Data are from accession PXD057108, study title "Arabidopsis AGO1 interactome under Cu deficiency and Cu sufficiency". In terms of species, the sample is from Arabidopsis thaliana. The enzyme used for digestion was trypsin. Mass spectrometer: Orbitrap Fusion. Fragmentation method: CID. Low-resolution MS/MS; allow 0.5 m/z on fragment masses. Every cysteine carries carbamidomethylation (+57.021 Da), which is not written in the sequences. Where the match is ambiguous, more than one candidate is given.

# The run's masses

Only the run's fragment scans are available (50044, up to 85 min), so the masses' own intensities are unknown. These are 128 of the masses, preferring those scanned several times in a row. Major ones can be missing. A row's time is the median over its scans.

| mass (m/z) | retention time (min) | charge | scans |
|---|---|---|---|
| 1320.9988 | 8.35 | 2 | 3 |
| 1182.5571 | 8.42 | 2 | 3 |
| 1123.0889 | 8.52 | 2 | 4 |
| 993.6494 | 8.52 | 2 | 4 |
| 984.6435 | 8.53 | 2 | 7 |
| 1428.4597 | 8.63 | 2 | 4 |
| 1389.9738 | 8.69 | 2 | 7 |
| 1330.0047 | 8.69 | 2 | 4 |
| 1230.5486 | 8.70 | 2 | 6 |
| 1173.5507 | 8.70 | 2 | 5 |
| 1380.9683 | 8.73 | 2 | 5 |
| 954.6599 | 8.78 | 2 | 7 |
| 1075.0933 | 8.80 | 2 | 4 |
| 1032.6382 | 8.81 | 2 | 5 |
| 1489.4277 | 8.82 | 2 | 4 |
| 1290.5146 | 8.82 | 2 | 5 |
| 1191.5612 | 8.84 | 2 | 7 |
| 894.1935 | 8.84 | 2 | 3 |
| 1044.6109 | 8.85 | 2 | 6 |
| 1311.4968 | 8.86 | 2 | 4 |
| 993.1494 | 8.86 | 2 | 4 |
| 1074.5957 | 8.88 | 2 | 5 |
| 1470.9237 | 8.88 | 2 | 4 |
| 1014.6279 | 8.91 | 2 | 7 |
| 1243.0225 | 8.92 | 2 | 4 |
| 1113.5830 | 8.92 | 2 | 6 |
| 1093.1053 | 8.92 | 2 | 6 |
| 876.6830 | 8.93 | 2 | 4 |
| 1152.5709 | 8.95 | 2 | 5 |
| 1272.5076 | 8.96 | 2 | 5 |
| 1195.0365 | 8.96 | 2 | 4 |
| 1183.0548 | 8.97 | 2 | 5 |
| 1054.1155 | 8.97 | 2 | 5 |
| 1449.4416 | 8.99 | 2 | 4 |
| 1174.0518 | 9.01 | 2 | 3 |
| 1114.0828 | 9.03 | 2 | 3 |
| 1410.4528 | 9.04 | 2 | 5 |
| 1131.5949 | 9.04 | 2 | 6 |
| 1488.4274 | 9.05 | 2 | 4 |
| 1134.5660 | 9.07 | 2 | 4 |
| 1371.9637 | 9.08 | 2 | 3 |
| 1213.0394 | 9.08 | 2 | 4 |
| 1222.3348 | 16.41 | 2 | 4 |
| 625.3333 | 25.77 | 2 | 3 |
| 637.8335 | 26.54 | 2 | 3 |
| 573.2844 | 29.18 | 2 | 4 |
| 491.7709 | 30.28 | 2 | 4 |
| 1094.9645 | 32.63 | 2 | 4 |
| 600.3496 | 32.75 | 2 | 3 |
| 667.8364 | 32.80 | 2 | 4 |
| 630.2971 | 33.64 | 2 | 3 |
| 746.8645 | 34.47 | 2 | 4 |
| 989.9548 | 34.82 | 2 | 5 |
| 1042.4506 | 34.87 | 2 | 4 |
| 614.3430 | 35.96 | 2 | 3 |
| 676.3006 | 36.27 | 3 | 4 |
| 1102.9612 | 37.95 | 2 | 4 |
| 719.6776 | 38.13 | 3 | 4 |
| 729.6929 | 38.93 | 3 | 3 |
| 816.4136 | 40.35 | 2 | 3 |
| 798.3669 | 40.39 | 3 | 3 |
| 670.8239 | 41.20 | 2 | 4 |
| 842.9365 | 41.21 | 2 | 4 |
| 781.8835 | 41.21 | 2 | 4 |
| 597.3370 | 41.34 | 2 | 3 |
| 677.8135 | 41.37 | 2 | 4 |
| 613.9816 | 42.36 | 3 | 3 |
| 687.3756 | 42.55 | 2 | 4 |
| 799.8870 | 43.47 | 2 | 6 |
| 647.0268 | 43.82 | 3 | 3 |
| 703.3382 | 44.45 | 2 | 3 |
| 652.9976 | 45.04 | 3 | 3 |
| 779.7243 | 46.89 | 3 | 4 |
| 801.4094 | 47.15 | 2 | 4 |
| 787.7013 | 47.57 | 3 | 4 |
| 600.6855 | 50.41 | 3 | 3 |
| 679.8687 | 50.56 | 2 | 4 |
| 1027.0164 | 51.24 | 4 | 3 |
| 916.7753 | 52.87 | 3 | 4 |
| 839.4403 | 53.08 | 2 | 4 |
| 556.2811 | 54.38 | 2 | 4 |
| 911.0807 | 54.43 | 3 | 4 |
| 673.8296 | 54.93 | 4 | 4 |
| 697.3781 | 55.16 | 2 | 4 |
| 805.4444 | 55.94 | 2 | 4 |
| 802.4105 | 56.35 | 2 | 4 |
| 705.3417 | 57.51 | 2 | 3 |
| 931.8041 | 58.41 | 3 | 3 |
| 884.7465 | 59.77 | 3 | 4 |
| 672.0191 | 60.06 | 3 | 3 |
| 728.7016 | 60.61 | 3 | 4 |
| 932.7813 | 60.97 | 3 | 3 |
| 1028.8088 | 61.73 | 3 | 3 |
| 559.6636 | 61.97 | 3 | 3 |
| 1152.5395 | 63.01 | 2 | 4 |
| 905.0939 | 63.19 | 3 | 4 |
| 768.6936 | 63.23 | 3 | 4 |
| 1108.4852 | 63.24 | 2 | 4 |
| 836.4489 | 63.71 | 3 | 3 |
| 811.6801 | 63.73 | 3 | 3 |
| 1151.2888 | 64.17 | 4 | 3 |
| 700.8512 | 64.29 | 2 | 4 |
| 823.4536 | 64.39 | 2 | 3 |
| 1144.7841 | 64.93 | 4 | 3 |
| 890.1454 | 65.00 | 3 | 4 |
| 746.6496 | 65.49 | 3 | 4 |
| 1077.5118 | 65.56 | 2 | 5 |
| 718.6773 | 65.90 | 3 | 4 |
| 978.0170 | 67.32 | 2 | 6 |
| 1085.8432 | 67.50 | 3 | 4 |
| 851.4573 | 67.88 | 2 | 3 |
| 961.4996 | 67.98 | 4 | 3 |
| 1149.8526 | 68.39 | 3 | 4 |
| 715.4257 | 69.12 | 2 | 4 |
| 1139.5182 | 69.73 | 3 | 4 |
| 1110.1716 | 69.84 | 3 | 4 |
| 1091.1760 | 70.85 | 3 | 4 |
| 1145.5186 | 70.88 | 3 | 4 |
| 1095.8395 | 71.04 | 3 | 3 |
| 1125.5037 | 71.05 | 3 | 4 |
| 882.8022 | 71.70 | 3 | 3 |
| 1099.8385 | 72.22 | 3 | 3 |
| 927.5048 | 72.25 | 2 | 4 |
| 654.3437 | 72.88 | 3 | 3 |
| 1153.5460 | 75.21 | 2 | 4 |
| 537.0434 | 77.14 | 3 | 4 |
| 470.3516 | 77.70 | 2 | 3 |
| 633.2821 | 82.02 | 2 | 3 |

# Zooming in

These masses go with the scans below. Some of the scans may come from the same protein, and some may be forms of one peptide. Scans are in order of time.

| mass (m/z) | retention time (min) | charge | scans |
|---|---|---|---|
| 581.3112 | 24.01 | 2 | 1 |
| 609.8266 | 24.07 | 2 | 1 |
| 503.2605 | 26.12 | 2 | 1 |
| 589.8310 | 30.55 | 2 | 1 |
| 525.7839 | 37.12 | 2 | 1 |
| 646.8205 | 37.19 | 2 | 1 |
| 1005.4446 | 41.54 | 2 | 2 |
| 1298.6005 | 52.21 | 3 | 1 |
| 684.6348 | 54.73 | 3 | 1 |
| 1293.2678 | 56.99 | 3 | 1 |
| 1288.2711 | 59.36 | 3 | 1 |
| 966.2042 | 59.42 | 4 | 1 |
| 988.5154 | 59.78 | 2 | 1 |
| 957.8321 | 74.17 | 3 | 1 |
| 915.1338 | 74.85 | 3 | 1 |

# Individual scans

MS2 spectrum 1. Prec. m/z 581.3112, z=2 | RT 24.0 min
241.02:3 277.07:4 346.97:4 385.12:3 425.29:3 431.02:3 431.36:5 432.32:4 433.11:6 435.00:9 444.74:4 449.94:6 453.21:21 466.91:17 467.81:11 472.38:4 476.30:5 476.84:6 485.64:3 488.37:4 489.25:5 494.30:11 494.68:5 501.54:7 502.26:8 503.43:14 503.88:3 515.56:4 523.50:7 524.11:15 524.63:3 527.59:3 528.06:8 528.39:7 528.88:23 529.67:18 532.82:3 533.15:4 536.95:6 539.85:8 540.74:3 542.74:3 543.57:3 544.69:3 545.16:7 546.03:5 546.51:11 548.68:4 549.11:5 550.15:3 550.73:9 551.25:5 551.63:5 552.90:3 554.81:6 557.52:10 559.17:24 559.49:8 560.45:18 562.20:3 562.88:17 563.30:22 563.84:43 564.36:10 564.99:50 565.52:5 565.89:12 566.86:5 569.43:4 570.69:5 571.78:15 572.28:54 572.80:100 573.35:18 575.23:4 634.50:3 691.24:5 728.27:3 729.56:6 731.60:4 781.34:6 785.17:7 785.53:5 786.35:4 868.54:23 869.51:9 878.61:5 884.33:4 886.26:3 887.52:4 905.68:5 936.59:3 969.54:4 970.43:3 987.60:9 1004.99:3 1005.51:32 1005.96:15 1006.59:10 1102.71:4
Best candidate: RHSVSFATTR [99%]
Assigned peaks: 435.00: y8^2+ or b8-18^2+, 494.30: b9^2+ or y9-18^2+, 503.43: y9^2+, 572.80: prec-18^2+, 785.53: b7, 868.54: y8, 969.54: b9-18, 987.60: b9, 1005.51: y9

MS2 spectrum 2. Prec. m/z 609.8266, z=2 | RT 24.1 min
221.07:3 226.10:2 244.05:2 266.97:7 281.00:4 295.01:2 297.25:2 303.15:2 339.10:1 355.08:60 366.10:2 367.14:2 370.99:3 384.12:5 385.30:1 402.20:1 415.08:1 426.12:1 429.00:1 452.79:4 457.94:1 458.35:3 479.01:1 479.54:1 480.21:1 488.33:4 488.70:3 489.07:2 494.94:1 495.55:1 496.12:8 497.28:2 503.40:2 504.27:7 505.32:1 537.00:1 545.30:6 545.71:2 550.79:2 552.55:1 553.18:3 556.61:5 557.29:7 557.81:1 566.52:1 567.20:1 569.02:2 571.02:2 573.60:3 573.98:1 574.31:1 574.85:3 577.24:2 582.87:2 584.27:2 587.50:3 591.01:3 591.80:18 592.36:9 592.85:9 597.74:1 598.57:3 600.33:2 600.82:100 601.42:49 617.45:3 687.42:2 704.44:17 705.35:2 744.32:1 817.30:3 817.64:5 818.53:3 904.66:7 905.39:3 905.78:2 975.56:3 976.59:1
Best candidate: ENASLSNTVKR [99%]
Assigned peaks: 384.12: b4-18, 385.30: b4-18 isotope, 452.79: y8^2+, 488.33: y9^2+, 545.30: y10^2+, 600.33: y5-17, 600.82: prec-18^2+, 617.45: y5, 704.44: y6, 705.35: y6 isotope, 817.30: b8, 904.66: y8, 975.56: y9, 976.59: y9 isotope

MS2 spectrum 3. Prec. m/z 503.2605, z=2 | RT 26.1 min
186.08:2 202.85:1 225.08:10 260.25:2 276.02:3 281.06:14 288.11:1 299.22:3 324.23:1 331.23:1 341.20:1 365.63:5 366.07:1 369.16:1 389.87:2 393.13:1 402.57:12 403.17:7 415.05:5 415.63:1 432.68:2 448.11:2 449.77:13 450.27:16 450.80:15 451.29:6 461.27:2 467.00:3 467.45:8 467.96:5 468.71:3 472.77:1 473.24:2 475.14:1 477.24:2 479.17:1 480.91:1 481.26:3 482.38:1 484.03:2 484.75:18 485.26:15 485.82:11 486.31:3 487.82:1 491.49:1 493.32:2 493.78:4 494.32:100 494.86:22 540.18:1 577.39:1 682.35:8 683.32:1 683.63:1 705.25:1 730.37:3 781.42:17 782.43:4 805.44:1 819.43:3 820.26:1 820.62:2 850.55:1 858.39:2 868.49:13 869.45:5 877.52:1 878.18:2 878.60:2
Best candidate: HSVSFATTR [99%]
Assigned peaks: 225.08: b2, 276.02: y2, 365.63: b7^2+, 448.11: y4, 494.32: prec-18^2+, 682.35: y6, 683.32: y6 isotope, 730.37: b7, 781.42: y7, 782.43: y7 isotope, 868.49: y8, 869.45: y8 isotope

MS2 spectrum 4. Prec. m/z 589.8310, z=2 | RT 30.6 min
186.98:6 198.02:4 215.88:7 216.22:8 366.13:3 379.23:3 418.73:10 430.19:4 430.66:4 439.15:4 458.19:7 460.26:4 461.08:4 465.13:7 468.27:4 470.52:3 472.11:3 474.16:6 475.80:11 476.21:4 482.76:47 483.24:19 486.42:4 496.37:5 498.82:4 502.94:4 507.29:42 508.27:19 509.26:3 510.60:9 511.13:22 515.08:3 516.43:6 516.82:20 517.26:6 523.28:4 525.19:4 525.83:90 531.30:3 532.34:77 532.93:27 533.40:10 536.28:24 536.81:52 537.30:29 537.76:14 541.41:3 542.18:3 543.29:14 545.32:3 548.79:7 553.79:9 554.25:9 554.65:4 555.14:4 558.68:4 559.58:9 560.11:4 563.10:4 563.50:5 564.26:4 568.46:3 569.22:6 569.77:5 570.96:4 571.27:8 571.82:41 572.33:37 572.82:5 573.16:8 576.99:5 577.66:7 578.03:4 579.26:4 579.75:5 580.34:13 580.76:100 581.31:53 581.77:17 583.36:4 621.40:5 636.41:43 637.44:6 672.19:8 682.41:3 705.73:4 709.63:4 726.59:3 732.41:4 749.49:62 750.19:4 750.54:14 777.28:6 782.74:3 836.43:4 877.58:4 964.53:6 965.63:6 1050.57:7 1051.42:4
Best candidate: DVSKLEGFRK [99%]
Assigned peaks: 482.76: y8^2+, 507.29: y4, 508.27: y4 isotope, 516.82: b9^2+, 532.34: y9^2+, 543.29: b5, 580.76: prec-18^2+, 636.41: y5, 637.44: y5 isotope, 672.19: b6, 732.41: y6-17, 749.49: y6, 877.58: y7, 964.53: y8

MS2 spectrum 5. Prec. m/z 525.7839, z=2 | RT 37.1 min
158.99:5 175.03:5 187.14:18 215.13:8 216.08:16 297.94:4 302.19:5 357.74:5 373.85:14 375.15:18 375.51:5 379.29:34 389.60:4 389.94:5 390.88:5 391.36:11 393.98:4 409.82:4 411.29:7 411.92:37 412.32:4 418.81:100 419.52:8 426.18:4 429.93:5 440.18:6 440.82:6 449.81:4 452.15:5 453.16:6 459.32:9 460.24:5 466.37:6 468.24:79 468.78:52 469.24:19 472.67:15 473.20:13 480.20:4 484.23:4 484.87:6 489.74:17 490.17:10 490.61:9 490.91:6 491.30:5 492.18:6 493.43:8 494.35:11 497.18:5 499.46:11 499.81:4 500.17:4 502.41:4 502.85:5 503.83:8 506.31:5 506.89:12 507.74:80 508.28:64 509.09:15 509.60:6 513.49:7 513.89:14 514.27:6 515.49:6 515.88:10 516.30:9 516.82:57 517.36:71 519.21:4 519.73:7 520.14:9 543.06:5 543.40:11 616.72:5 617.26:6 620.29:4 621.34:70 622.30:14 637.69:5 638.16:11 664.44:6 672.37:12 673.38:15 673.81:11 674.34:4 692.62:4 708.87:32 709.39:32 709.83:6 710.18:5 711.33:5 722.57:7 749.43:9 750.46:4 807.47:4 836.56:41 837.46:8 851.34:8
Compared with scan 4, the neutral mass is about 128.09 Da lighter. The peaks in common include that scan's b5 and b6. Moved by the same mass: scan 4's y4 to 379.29 (y3 here), y5 to 508.28 (y4 here), y6 to 621.34 (y5 here), y7 to 749.43 (y6 here), y8 to 836.56 (y7 here).
Best candidate: DVSKLEGFR [99%]
Assigned peaks: 175.03: y1, 187.14: a2, 215.13: b2, 302.19: b3, 379.29: y3, 418.81: y7^2+, 468.24: y8^2+, 508.28: y4, 509.09: y4 isotope, 516.82: prec-18^2+, 543.40: b5, 621.34: y5, 622.30: y5 isotope, 672.37: b6, 711.33: b7-18, 749.43: y6, 750.46: y6 isotope, 836.56: y7, 837.46: y7 isotope

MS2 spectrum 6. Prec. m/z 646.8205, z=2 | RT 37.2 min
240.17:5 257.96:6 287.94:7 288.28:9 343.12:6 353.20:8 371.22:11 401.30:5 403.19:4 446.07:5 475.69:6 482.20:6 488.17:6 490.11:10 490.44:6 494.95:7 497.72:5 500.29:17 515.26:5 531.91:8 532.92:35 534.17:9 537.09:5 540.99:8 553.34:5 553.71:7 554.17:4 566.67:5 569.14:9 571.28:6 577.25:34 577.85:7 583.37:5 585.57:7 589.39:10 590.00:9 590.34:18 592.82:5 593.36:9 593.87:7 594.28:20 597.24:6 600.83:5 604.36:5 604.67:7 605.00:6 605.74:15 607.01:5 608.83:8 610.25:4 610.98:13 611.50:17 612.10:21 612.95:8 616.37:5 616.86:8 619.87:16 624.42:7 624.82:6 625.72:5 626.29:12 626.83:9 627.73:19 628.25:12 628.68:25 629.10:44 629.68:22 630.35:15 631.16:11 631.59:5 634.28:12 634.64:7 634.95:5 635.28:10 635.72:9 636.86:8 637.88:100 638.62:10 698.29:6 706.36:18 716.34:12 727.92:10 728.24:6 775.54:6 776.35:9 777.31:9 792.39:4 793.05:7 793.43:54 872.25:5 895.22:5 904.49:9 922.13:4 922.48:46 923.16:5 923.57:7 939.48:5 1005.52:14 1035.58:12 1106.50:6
Best candidate: VSALESESSDLR [99%]
Assigned peaks: 240.17: b3-18, 288.28: y2, 353.20: b4-18, 371.22: b4, 403.19: y3, 490.44: y4, 500.29: b5, 577.25: y5, 637.88: prec-18^2+, 698.29: b7-18, 706.36: y6, 716.34: b7, 776.35: y7-17, 793.43: y7, 904.49: y8-18, 922.48: y8, 1005.52: b10, 1035.58: y9, 1106.50: y10

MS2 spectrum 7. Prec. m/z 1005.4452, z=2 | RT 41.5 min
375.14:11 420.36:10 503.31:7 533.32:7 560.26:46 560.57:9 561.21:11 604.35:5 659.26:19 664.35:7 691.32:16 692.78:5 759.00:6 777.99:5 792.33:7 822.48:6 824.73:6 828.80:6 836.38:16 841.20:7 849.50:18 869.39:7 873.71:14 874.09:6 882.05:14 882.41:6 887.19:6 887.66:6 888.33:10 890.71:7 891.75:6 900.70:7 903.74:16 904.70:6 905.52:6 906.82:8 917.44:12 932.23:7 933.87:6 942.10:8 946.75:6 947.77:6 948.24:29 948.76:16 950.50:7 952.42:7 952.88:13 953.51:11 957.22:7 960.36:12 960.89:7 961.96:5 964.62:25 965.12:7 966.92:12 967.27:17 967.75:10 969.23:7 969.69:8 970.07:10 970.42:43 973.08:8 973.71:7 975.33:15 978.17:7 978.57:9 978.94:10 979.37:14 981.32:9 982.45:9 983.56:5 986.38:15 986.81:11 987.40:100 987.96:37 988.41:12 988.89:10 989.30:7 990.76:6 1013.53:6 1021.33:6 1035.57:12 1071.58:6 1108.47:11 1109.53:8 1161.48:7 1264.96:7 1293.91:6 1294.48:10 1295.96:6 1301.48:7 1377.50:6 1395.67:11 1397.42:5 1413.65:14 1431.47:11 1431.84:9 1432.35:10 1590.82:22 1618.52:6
Best candidate: SEIEEEEEEGSASAITGSR [90%]
Assigned peaks: 420.36: y4, 533.32: y5, 560.26: a5, 604.35: y6, 691.32: y7, 849.50: y9, 975.33: b8, 1035.57: y11, 1161.48: b10, 1301.48: b12-18, 1590.82: b15

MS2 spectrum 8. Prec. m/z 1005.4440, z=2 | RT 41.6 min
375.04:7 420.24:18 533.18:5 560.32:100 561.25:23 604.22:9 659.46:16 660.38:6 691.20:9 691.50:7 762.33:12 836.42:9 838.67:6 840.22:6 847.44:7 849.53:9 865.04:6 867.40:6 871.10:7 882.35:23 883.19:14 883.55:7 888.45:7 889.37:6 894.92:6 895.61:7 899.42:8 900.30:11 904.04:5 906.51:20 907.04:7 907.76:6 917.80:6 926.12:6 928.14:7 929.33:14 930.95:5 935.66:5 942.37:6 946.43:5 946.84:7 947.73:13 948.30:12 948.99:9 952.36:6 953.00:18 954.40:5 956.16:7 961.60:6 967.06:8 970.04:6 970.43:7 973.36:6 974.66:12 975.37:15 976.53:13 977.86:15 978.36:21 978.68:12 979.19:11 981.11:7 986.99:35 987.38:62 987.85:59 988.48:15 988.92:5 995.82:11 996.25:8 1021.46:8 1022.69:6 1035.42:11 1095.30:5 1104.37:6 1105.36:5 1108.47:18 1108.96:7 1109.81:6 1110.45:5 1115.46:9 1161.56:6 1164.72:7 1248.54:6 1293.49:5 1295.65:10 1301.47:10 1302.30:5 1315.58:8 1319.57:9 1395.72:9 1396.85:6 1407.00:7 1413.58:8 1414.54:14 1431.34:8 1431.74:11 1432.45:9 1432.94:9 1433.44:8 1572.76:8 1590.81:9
Same precursor as scan 7 and at about the same time. The peaks in common include that scan's b10, b15, y4, y5, y6, y7, y9 and y11.
Best candidate: SEIEEEEEEGSASAITGSR [99%]
Assigned peaks: 420.24: y4, 533.18: y5, 560.32: a5, 604.22: y6, 691.20: y7, 762.33: y8, 849.53: y9, 906.51: y10, 975.37: b8, 1035.42: y11, 1104.37: b9, 1161.56: b10, 1248.54: b11, 1293.49: y13, 1301.47: b12-18, 1302.30: b12-18 isotope, 1319.57: b12, 1572.76: b15-18, 1590.81: b15

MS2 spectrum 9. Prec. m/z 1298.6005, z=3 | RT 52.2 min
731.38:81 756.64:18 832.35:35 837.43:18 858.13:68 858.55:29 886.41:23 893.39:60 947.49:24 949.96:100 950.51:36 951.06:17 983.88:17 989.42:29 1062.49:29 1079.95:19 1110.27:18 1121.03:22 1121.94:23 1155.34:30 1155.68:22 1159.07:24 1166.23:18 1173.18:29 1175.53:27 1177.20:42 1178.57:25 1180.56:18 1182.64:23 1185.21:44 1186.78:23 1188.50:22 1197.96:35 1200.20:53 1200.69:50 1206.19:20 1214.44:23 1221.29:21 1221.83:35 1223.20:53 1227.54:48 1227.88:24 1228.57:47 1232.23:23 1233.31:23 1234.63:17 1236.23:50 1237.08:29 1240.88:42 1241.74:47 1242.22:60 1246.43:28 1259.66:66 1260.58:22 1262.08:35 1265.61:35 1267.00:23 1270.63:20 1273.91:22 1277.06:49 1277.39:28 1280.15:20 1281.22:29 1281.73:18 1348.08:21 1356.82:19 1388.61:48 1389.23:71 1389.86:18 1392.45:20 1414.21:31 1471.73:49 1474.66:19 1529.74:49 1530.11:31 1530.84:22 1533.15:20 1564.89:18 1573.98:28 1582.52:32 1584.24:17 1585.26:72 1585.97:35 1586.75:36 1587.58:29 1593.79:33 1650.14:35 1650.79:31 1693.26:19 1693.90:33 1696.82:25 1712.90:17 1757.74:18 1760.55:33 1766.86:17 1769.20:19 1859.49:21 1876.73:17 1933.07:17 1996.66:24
Best candidate: TLM[Oxidation]M[Oxidation]SLQDDDQNAGTTQIIAKPTPNDDDTPFQPSR [99%]
Assigned peaks: 731.38: y6, 832.35: y7, 837.43: b7, 858.13: y15^2+, 947.49: y8, 949.96: y17^2+, 989.42: b18-18^2+, 1062.49: y9, 1121.03: y20^2+, 1182.64: b10, 1200.20: y22^2+, 1227.54: y33^3+, 1356.82: y25^2+, 1388.61: y12, 1414.21: y26^2+, 1471.73: y27^2+, 1474.66: b27^2+, 1582.52: b29^2+, 1650.14: y30^2+, 1693.26: y31^2+, 1696.82: y15-18, 1766.86: y32^2+

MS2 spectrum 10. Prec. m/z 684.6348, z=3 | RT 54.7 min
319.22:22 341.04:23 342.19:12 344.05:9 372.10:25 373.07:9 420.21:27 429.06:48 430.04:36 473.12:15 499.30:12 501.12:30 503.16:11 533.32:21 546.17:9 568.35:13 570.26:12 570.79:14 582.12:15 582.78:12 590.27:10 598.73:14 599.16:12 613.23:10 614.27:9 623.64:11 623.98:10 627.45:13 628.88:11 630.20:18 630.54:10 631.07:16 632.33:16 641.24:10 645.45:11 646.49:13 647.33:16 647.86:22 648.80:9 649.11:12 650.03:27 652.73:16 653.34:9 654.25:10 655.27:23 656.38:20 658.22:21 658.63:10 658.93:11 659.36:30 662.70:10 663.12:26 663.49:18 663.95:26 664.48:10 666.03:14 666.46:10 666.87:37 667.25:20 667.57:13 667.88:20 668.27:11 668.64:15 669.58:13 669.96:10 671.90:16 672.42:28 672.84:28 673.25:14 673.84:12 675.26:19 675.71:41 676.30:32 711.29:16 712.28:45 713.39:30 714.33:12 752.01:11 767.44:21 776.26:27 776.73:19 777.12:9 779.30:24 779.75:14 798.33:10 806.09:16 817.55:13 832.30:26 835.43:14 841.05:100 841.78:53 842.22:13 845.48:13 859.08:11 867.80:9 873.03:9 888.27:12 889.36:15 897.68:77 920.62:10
Best candidate: [Acetyl]-SEIEEEEEEGSASAITGSR [95%]
Assigned peaks: 319.22: y3, 372.10: b3, 420.21: y4, 501.12: b4, 533.32: y5, 582.78: y12^2+, 630.20: b5, 647.33: y13^2+, 712.28: y14^2+, 841.05: y16^2+, 888.27: b7, 897.68: y17^2+

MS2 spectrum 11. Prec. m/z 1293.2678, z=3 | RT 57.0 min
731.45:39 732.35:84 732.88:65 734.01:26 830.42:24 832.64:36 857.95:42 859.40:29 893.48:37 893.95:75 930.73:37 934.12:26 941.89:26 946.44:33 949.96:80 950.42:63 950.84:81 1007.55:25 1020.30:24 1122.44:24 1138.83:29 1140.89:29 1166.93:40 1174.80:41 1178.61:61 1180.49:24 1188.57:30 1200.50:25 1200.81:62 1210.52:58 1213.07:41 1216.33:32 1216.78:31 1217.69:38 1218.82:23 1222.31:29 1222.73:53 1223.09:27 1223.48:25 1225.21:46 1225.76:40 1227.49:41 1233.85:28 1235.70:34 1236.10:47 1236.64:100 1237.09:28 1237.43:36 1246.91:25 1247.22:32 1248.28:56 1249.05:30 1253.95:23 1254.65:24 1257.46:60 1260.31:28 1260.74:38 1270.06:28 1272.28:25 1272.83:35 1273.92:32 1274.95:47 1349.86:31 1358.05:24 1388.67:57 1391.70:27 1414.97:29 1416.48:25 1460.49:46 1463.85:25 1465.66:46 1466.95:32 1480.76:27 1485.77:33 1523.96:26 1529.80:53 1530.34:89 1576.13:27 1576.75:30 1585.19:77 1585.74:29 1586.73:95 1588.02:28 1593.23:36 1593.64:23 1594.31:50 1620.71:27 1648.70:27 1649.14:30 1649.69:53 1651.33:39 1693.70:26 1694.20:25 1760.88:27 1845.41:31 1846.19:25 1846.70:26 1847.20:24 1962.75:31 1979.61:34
Best candidate: TLMM[Oxidation]SLQDDDQNAGTTQIIAKPTPNDDDTPFQPSR [45%]; or TLM[Oxidation]MSLQDDDQNAGTTQIIAKPTPNDDDTPFQPSR [40%]
Too few site-determining ions to place the modification firmly.
Assigned peaks under the best match: 731.45: y6, 832.64: y7, 934.12: b17^2+, 949.96: y17^2+, 1200.50: y22^2+, 1236.10: y23^2+, 1388.67: y12, 1523.96: b28^2+, 1586.73: y14, 1593.23: y29^2+, 1620.71: b15-17, 1649.69: y30^2+, 1693.70: y31^2+

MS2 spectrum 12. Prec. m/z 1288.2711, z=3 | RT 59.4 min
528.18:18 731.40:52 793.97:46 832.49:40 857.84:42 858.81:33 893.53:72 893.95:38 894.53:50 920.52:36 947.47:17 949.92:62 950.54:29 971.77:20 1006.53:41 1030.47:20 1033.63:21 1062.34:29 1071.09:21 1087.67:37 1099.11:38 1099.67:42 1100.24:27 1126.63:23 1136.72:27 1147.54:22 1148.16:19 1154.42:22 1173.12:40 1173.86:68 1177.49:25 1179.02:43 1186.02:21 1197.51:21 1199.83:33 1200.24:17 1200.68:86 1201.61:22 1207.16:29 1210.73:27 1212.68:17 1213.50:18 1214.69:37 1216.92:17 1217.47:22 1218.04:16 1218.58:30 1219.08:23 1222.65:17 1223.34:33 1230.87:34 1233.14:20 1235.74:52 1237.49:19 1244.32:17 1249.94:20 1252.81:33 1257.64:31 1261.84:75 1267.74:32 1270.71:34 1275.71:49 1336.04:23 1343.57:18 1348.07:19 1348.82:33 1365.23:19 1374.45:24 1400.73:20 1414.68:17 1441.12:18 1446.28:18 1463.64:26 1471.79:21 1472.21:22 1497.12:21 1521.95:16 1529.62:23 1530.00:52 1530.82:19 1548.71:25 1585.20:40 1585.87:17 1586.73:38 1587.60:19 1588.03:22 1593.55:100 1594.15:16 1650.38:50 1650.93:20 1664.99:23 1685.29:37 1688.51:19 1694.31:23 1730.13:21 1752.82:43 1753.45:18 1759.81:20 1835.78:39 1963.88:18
Best candidate: TLMMSLQDDDQNAGTTQ[Deamidated]IIAKPTPNDDDTPFQPSR [50%]; or TLMMSLQDDDQNAGTTQIIAKPTPNDDDTPFQPSR isolated at M+1 [40%]
Deamidation and a 13C precursor both add about 1 Da.
Assigned peaks under the best match: 731.40: y6, 793.97: y14^2+, 832.49: y7, 893.53: y16^2+, 920.52: b8, 947.47: y8, 949.92: y17^2+, 1006.53: y18^2+, 1030.47: b19-18^2+, 1062.34: y9 or y19-18^2+, 1071.09: y19^2+, 1177.49: y10, 1200.68: y22^2+, 1343.57: b25^2+, 1414.68: y26^2+, 1463.64: b13, 1472.21: y27^2+, 1530.00: y28^2+, 1586.73: y14, 1587.60: y14 isotope, 1593.55: y29^2+, 1650.38: y30^2+, 1752.82: b32^2+

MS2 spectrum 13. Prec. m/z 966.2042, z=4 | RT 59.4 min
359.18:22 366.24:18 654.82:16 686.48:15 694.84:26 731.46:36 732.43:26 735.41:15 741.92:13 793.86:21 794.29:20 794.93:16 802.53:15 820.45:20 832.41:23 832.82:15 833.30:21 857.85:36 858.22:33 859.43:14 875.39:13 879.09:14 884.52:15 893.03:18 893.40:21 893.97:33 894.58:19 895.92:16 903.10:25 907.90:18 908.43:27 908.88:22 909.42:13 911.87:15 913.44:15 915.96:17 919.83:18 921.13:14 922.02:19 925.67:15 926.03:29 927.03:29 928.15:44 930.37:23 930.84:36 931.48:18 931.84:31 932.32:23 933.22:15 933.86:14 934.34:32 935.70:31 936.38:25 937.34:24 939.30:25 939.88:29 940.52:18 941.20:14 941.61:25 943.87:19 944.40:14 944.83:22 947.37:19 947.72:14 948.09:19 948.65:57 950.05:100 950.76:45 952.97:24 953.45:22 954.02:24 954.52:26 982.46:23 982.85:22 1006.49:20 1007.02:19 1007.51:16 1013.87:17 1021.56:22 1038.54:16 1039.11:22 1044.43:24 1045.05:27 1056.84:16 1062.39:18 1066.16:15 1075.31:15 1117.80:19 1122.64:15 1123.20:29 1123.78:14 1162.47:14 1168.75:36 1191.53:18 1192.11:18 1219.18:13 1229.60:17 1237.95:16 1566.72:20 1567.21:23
Against scan 9, the neutral mass is about 31.99 Da lighter. Recurring here: that scan's y6, y7, y8, y9, y15^2+ and y17^2+.
Best candidate: TLMMSLQDDDQNAGTTQIIAKPTPNDDDTPFQPSR [90%]
Assigned peaks: 359.18: y3, 731.46: y6, 832.41: y7, 857.85: y15^2+, 926.03: b17^2+, 947.37: y8, 950.05: y17^2+, 982.46: b18^2+, 1006.49: y18^2+, 1039.11: b19^2+, 1044.43: y9-18, 1062.39: y9

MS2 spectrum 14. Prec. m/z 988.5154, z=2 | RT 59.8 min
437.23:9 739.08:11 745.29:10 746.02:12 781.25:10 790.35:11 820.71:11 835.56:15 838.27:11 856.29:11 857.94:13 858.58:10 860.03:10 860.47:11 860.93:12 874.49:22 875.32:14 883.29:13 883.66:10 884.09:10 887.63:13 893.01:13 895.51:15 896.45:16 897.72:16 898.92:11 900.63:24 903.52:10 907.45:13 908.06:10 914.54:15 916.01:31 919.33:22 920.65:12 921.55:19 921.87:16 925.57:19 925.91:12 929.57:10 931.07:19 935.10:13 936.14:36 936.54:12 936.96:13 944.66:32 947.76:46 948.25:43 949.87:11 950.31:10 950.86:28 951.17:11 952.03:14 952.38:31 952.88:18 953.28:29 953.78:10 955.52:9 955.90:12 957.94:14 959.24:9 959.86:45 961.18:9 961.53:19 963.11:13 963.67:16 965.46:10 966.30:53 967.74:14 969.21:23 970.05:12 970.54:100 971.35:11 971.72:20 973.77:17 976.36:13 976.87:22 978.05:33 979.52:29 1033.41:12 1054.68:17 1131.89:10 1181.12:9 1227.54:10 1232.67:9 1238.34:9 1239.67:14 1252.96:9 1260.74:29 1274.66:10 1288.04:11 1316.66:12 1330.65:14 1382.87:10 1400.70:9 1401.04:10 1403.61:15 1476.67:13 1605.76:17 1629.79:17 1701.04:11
Relative to scan 6, the neutral mass is about 683.39 Da heavier. Shifted by that mass: scan 6's y5 to 1260.74 (y11 here), y7 to 1476.67 (y13 here), y8 to 1605.76 (y14 here).
Best candidate: VSALESESSDLRELLAEK [90%]
Assigned peaks: 739.08: y13^2+, 858.58: y7, 860.03: y15^2+, 895.51: y16^2+, 979.52: prec-18^2+, 1260.74: y11, 1274.66: b12, 1403.61: b13, 1476.67: y13, 1605.76: y14, 1629.79: b15

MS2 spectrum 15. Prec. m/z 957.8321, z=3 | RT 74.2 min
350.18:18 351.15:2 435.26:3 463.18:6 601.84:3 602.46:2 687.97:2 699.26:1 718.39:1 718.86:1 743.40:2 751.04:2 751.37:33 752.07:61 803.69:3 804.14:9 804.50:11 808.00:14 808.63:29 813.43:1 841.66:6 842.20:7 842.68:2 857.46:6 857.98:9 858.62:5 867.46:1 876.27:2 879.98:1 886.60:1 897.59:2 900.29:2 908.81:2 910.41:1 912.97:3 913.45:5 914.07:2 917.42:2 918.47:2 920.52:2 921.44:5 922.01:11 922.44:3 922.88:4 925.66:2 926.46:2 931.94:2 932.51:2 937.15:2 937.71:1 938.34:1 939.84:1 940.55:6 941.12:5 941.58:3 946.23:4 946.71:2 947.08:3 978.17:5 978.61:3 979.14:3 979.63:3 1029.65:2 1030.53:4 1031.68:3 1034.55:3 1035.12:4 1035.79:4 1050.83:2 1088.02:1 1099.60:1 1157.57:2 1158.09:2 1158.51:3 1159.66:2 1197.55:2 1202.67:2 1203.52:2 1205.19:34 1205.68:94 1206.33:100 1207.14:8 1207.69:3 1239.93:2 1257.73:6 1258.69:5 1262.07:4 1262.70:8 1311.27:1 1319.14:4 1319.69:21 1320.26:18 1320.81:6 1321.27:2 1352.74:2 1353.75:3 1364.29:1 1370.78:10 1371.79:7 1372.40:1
Best candidate: SFDLPDELLQVLPSDPFEQLDVARK [99%]
Assigned peaks: 350.18: b3, 351.15: b3 isotope, 463.18: b4, 751.37: y13^2+, 804.50: b7, 808.00: y14^2+, 917.42: b8, 940.55: y8-18, 978.17: y17^2+, 1030.53: b9, 1031.68: b9 isotope, 1158.51: b10, 1159.66: b10 isotope, 1205.19: y21^2+, 1257.73: b11, 1258.69: b11 isotope, 1319.69: y23^2+, 1370.78: b12, 1371.79: b12 isotope

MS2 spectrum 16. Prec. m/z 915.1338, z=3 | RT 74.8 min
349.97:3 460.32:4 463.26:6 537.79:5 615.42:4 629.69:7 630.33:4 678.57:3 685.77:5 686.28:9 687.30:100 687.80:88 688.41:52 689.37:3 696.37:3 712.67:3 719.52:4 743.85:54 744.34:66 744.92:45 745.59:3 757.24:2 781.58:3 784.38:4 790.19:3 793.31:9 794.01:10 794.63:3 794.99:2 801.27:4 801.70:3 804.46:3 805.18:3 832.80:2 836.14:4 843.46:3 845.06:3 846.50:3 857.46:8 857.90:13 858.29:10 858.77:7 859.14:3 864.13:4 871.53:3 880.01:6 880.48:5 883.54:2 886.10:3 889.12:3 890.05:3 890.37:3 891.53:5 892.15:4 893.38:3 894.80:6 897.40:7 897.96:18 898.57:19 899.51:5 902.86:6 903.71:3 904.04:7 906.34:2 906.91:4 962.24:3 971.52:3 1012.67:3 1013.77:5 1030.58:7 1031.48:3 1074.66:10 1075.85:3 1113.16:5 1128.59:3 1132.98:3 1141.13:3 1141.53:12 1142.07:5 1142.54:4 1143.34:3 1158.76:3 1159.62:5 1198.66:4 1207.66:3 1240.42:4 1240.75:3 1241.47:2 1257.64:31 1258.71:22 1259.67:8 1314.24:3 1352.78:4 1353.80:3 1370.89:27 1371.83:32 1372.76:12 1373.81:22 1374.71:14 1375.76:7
Against scan 15, the neutral mass is about 128.09 Da lighter. The peaks in common include that scan's b4, b7, b9, b10, b11 and b12. Shifted by that mass, divided by the ion's charge: that scan's y13^2+ to 687.30 (y12^2+ here), y14^2+ to 744.34 (y13^2+ here).
Best candidate: SFDLPDELLQVLPSDPFEQLDVAR [90%]
Assigned peaks: 460.32: y4, 463.26: b4, 686.28: b12^2+, 687.30: y12^2+, 744.34: y13^2+, 793.31: y14^2+, 804.46: b7, 857.90: y15^2+, 1030.58: b9, 1031.48: b9 isotope, 1074.66: y9, 1075.85: y9 isotope, 1141.53: y20^2+ or b10-17, 1158.76: b10, 1257.64: b11, 1258.71: b11 isotope, 1370.89: b12, 1373.81: y12, 1374.71: y12 isotope

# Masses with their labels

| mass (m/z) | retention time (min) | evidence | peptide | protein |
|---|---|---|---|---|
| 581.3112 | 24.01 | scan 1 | RHSVSFATTR | At4g15545 |
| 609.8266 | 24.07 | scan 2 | ENASLSNTVKR | At4g15545 |
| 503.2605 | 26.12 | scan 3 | HSVSFATTR | At4g15545 |
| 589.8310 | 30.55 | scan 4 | DVSKLEGFRK | At4g15545 |
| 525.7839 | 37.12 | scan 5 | DVSKLEGFR | At4g15545 |
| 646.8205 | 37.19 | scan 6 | VSALESESSDLR | At4g15545 |
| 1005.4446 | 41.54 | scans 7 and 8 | SEIEEEEEEGSASAITGSR | At4g15545 |
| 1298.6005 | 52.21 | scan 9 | TLM[Oxidation]M[Oxidation]SLQDDDQNAGTTQIIAKPTPNDDDTPFQPSR | At4g15545 |
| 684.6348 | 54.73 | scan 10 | [Acetyl]-SEIEEEEEEGSASAITGSR | At4g15545 |
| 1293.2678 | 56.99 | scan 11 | TLMM[Oxidation]SLQDDDQNAGTTQIIAKPTPNDDDTPFQPSR (site uncertain) | At4g15545 |
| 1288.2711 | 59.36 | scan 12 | TLMMSLQDDDQNAGTTQ[Deamidated]IIAKPTPNDDDTPFQPSR (uncertain) | At4g15545 |
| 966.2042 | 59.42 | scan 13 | TLMMSLQDDDQNAGTTQIIAKPTPNDDDTPFQPSR | At4g15545 |
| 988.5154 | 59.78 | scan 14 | VSALESESSDLRELLAEK | At4g15545 |
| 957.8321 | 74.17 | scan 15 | SFDLPDELLQVLPSDPFEQLDVARK | At4g15545 |
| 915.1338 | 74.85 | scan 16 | SFDLPDELLQVLPSDPFEQLDVAR | At4g15545 |

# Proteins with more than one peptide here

- Scans 1, 2, 3, 4, 5, 6, 7, 8, 9, 10, 11, 12, 13, 14, 15 and 16: 11 peptides of Uncharacterized protein At4g15545 (At4g15545, Q93W28). These scans cover residues 2-45, 55-72, 110-120, 124-168 and 238-247 of its 337 residues.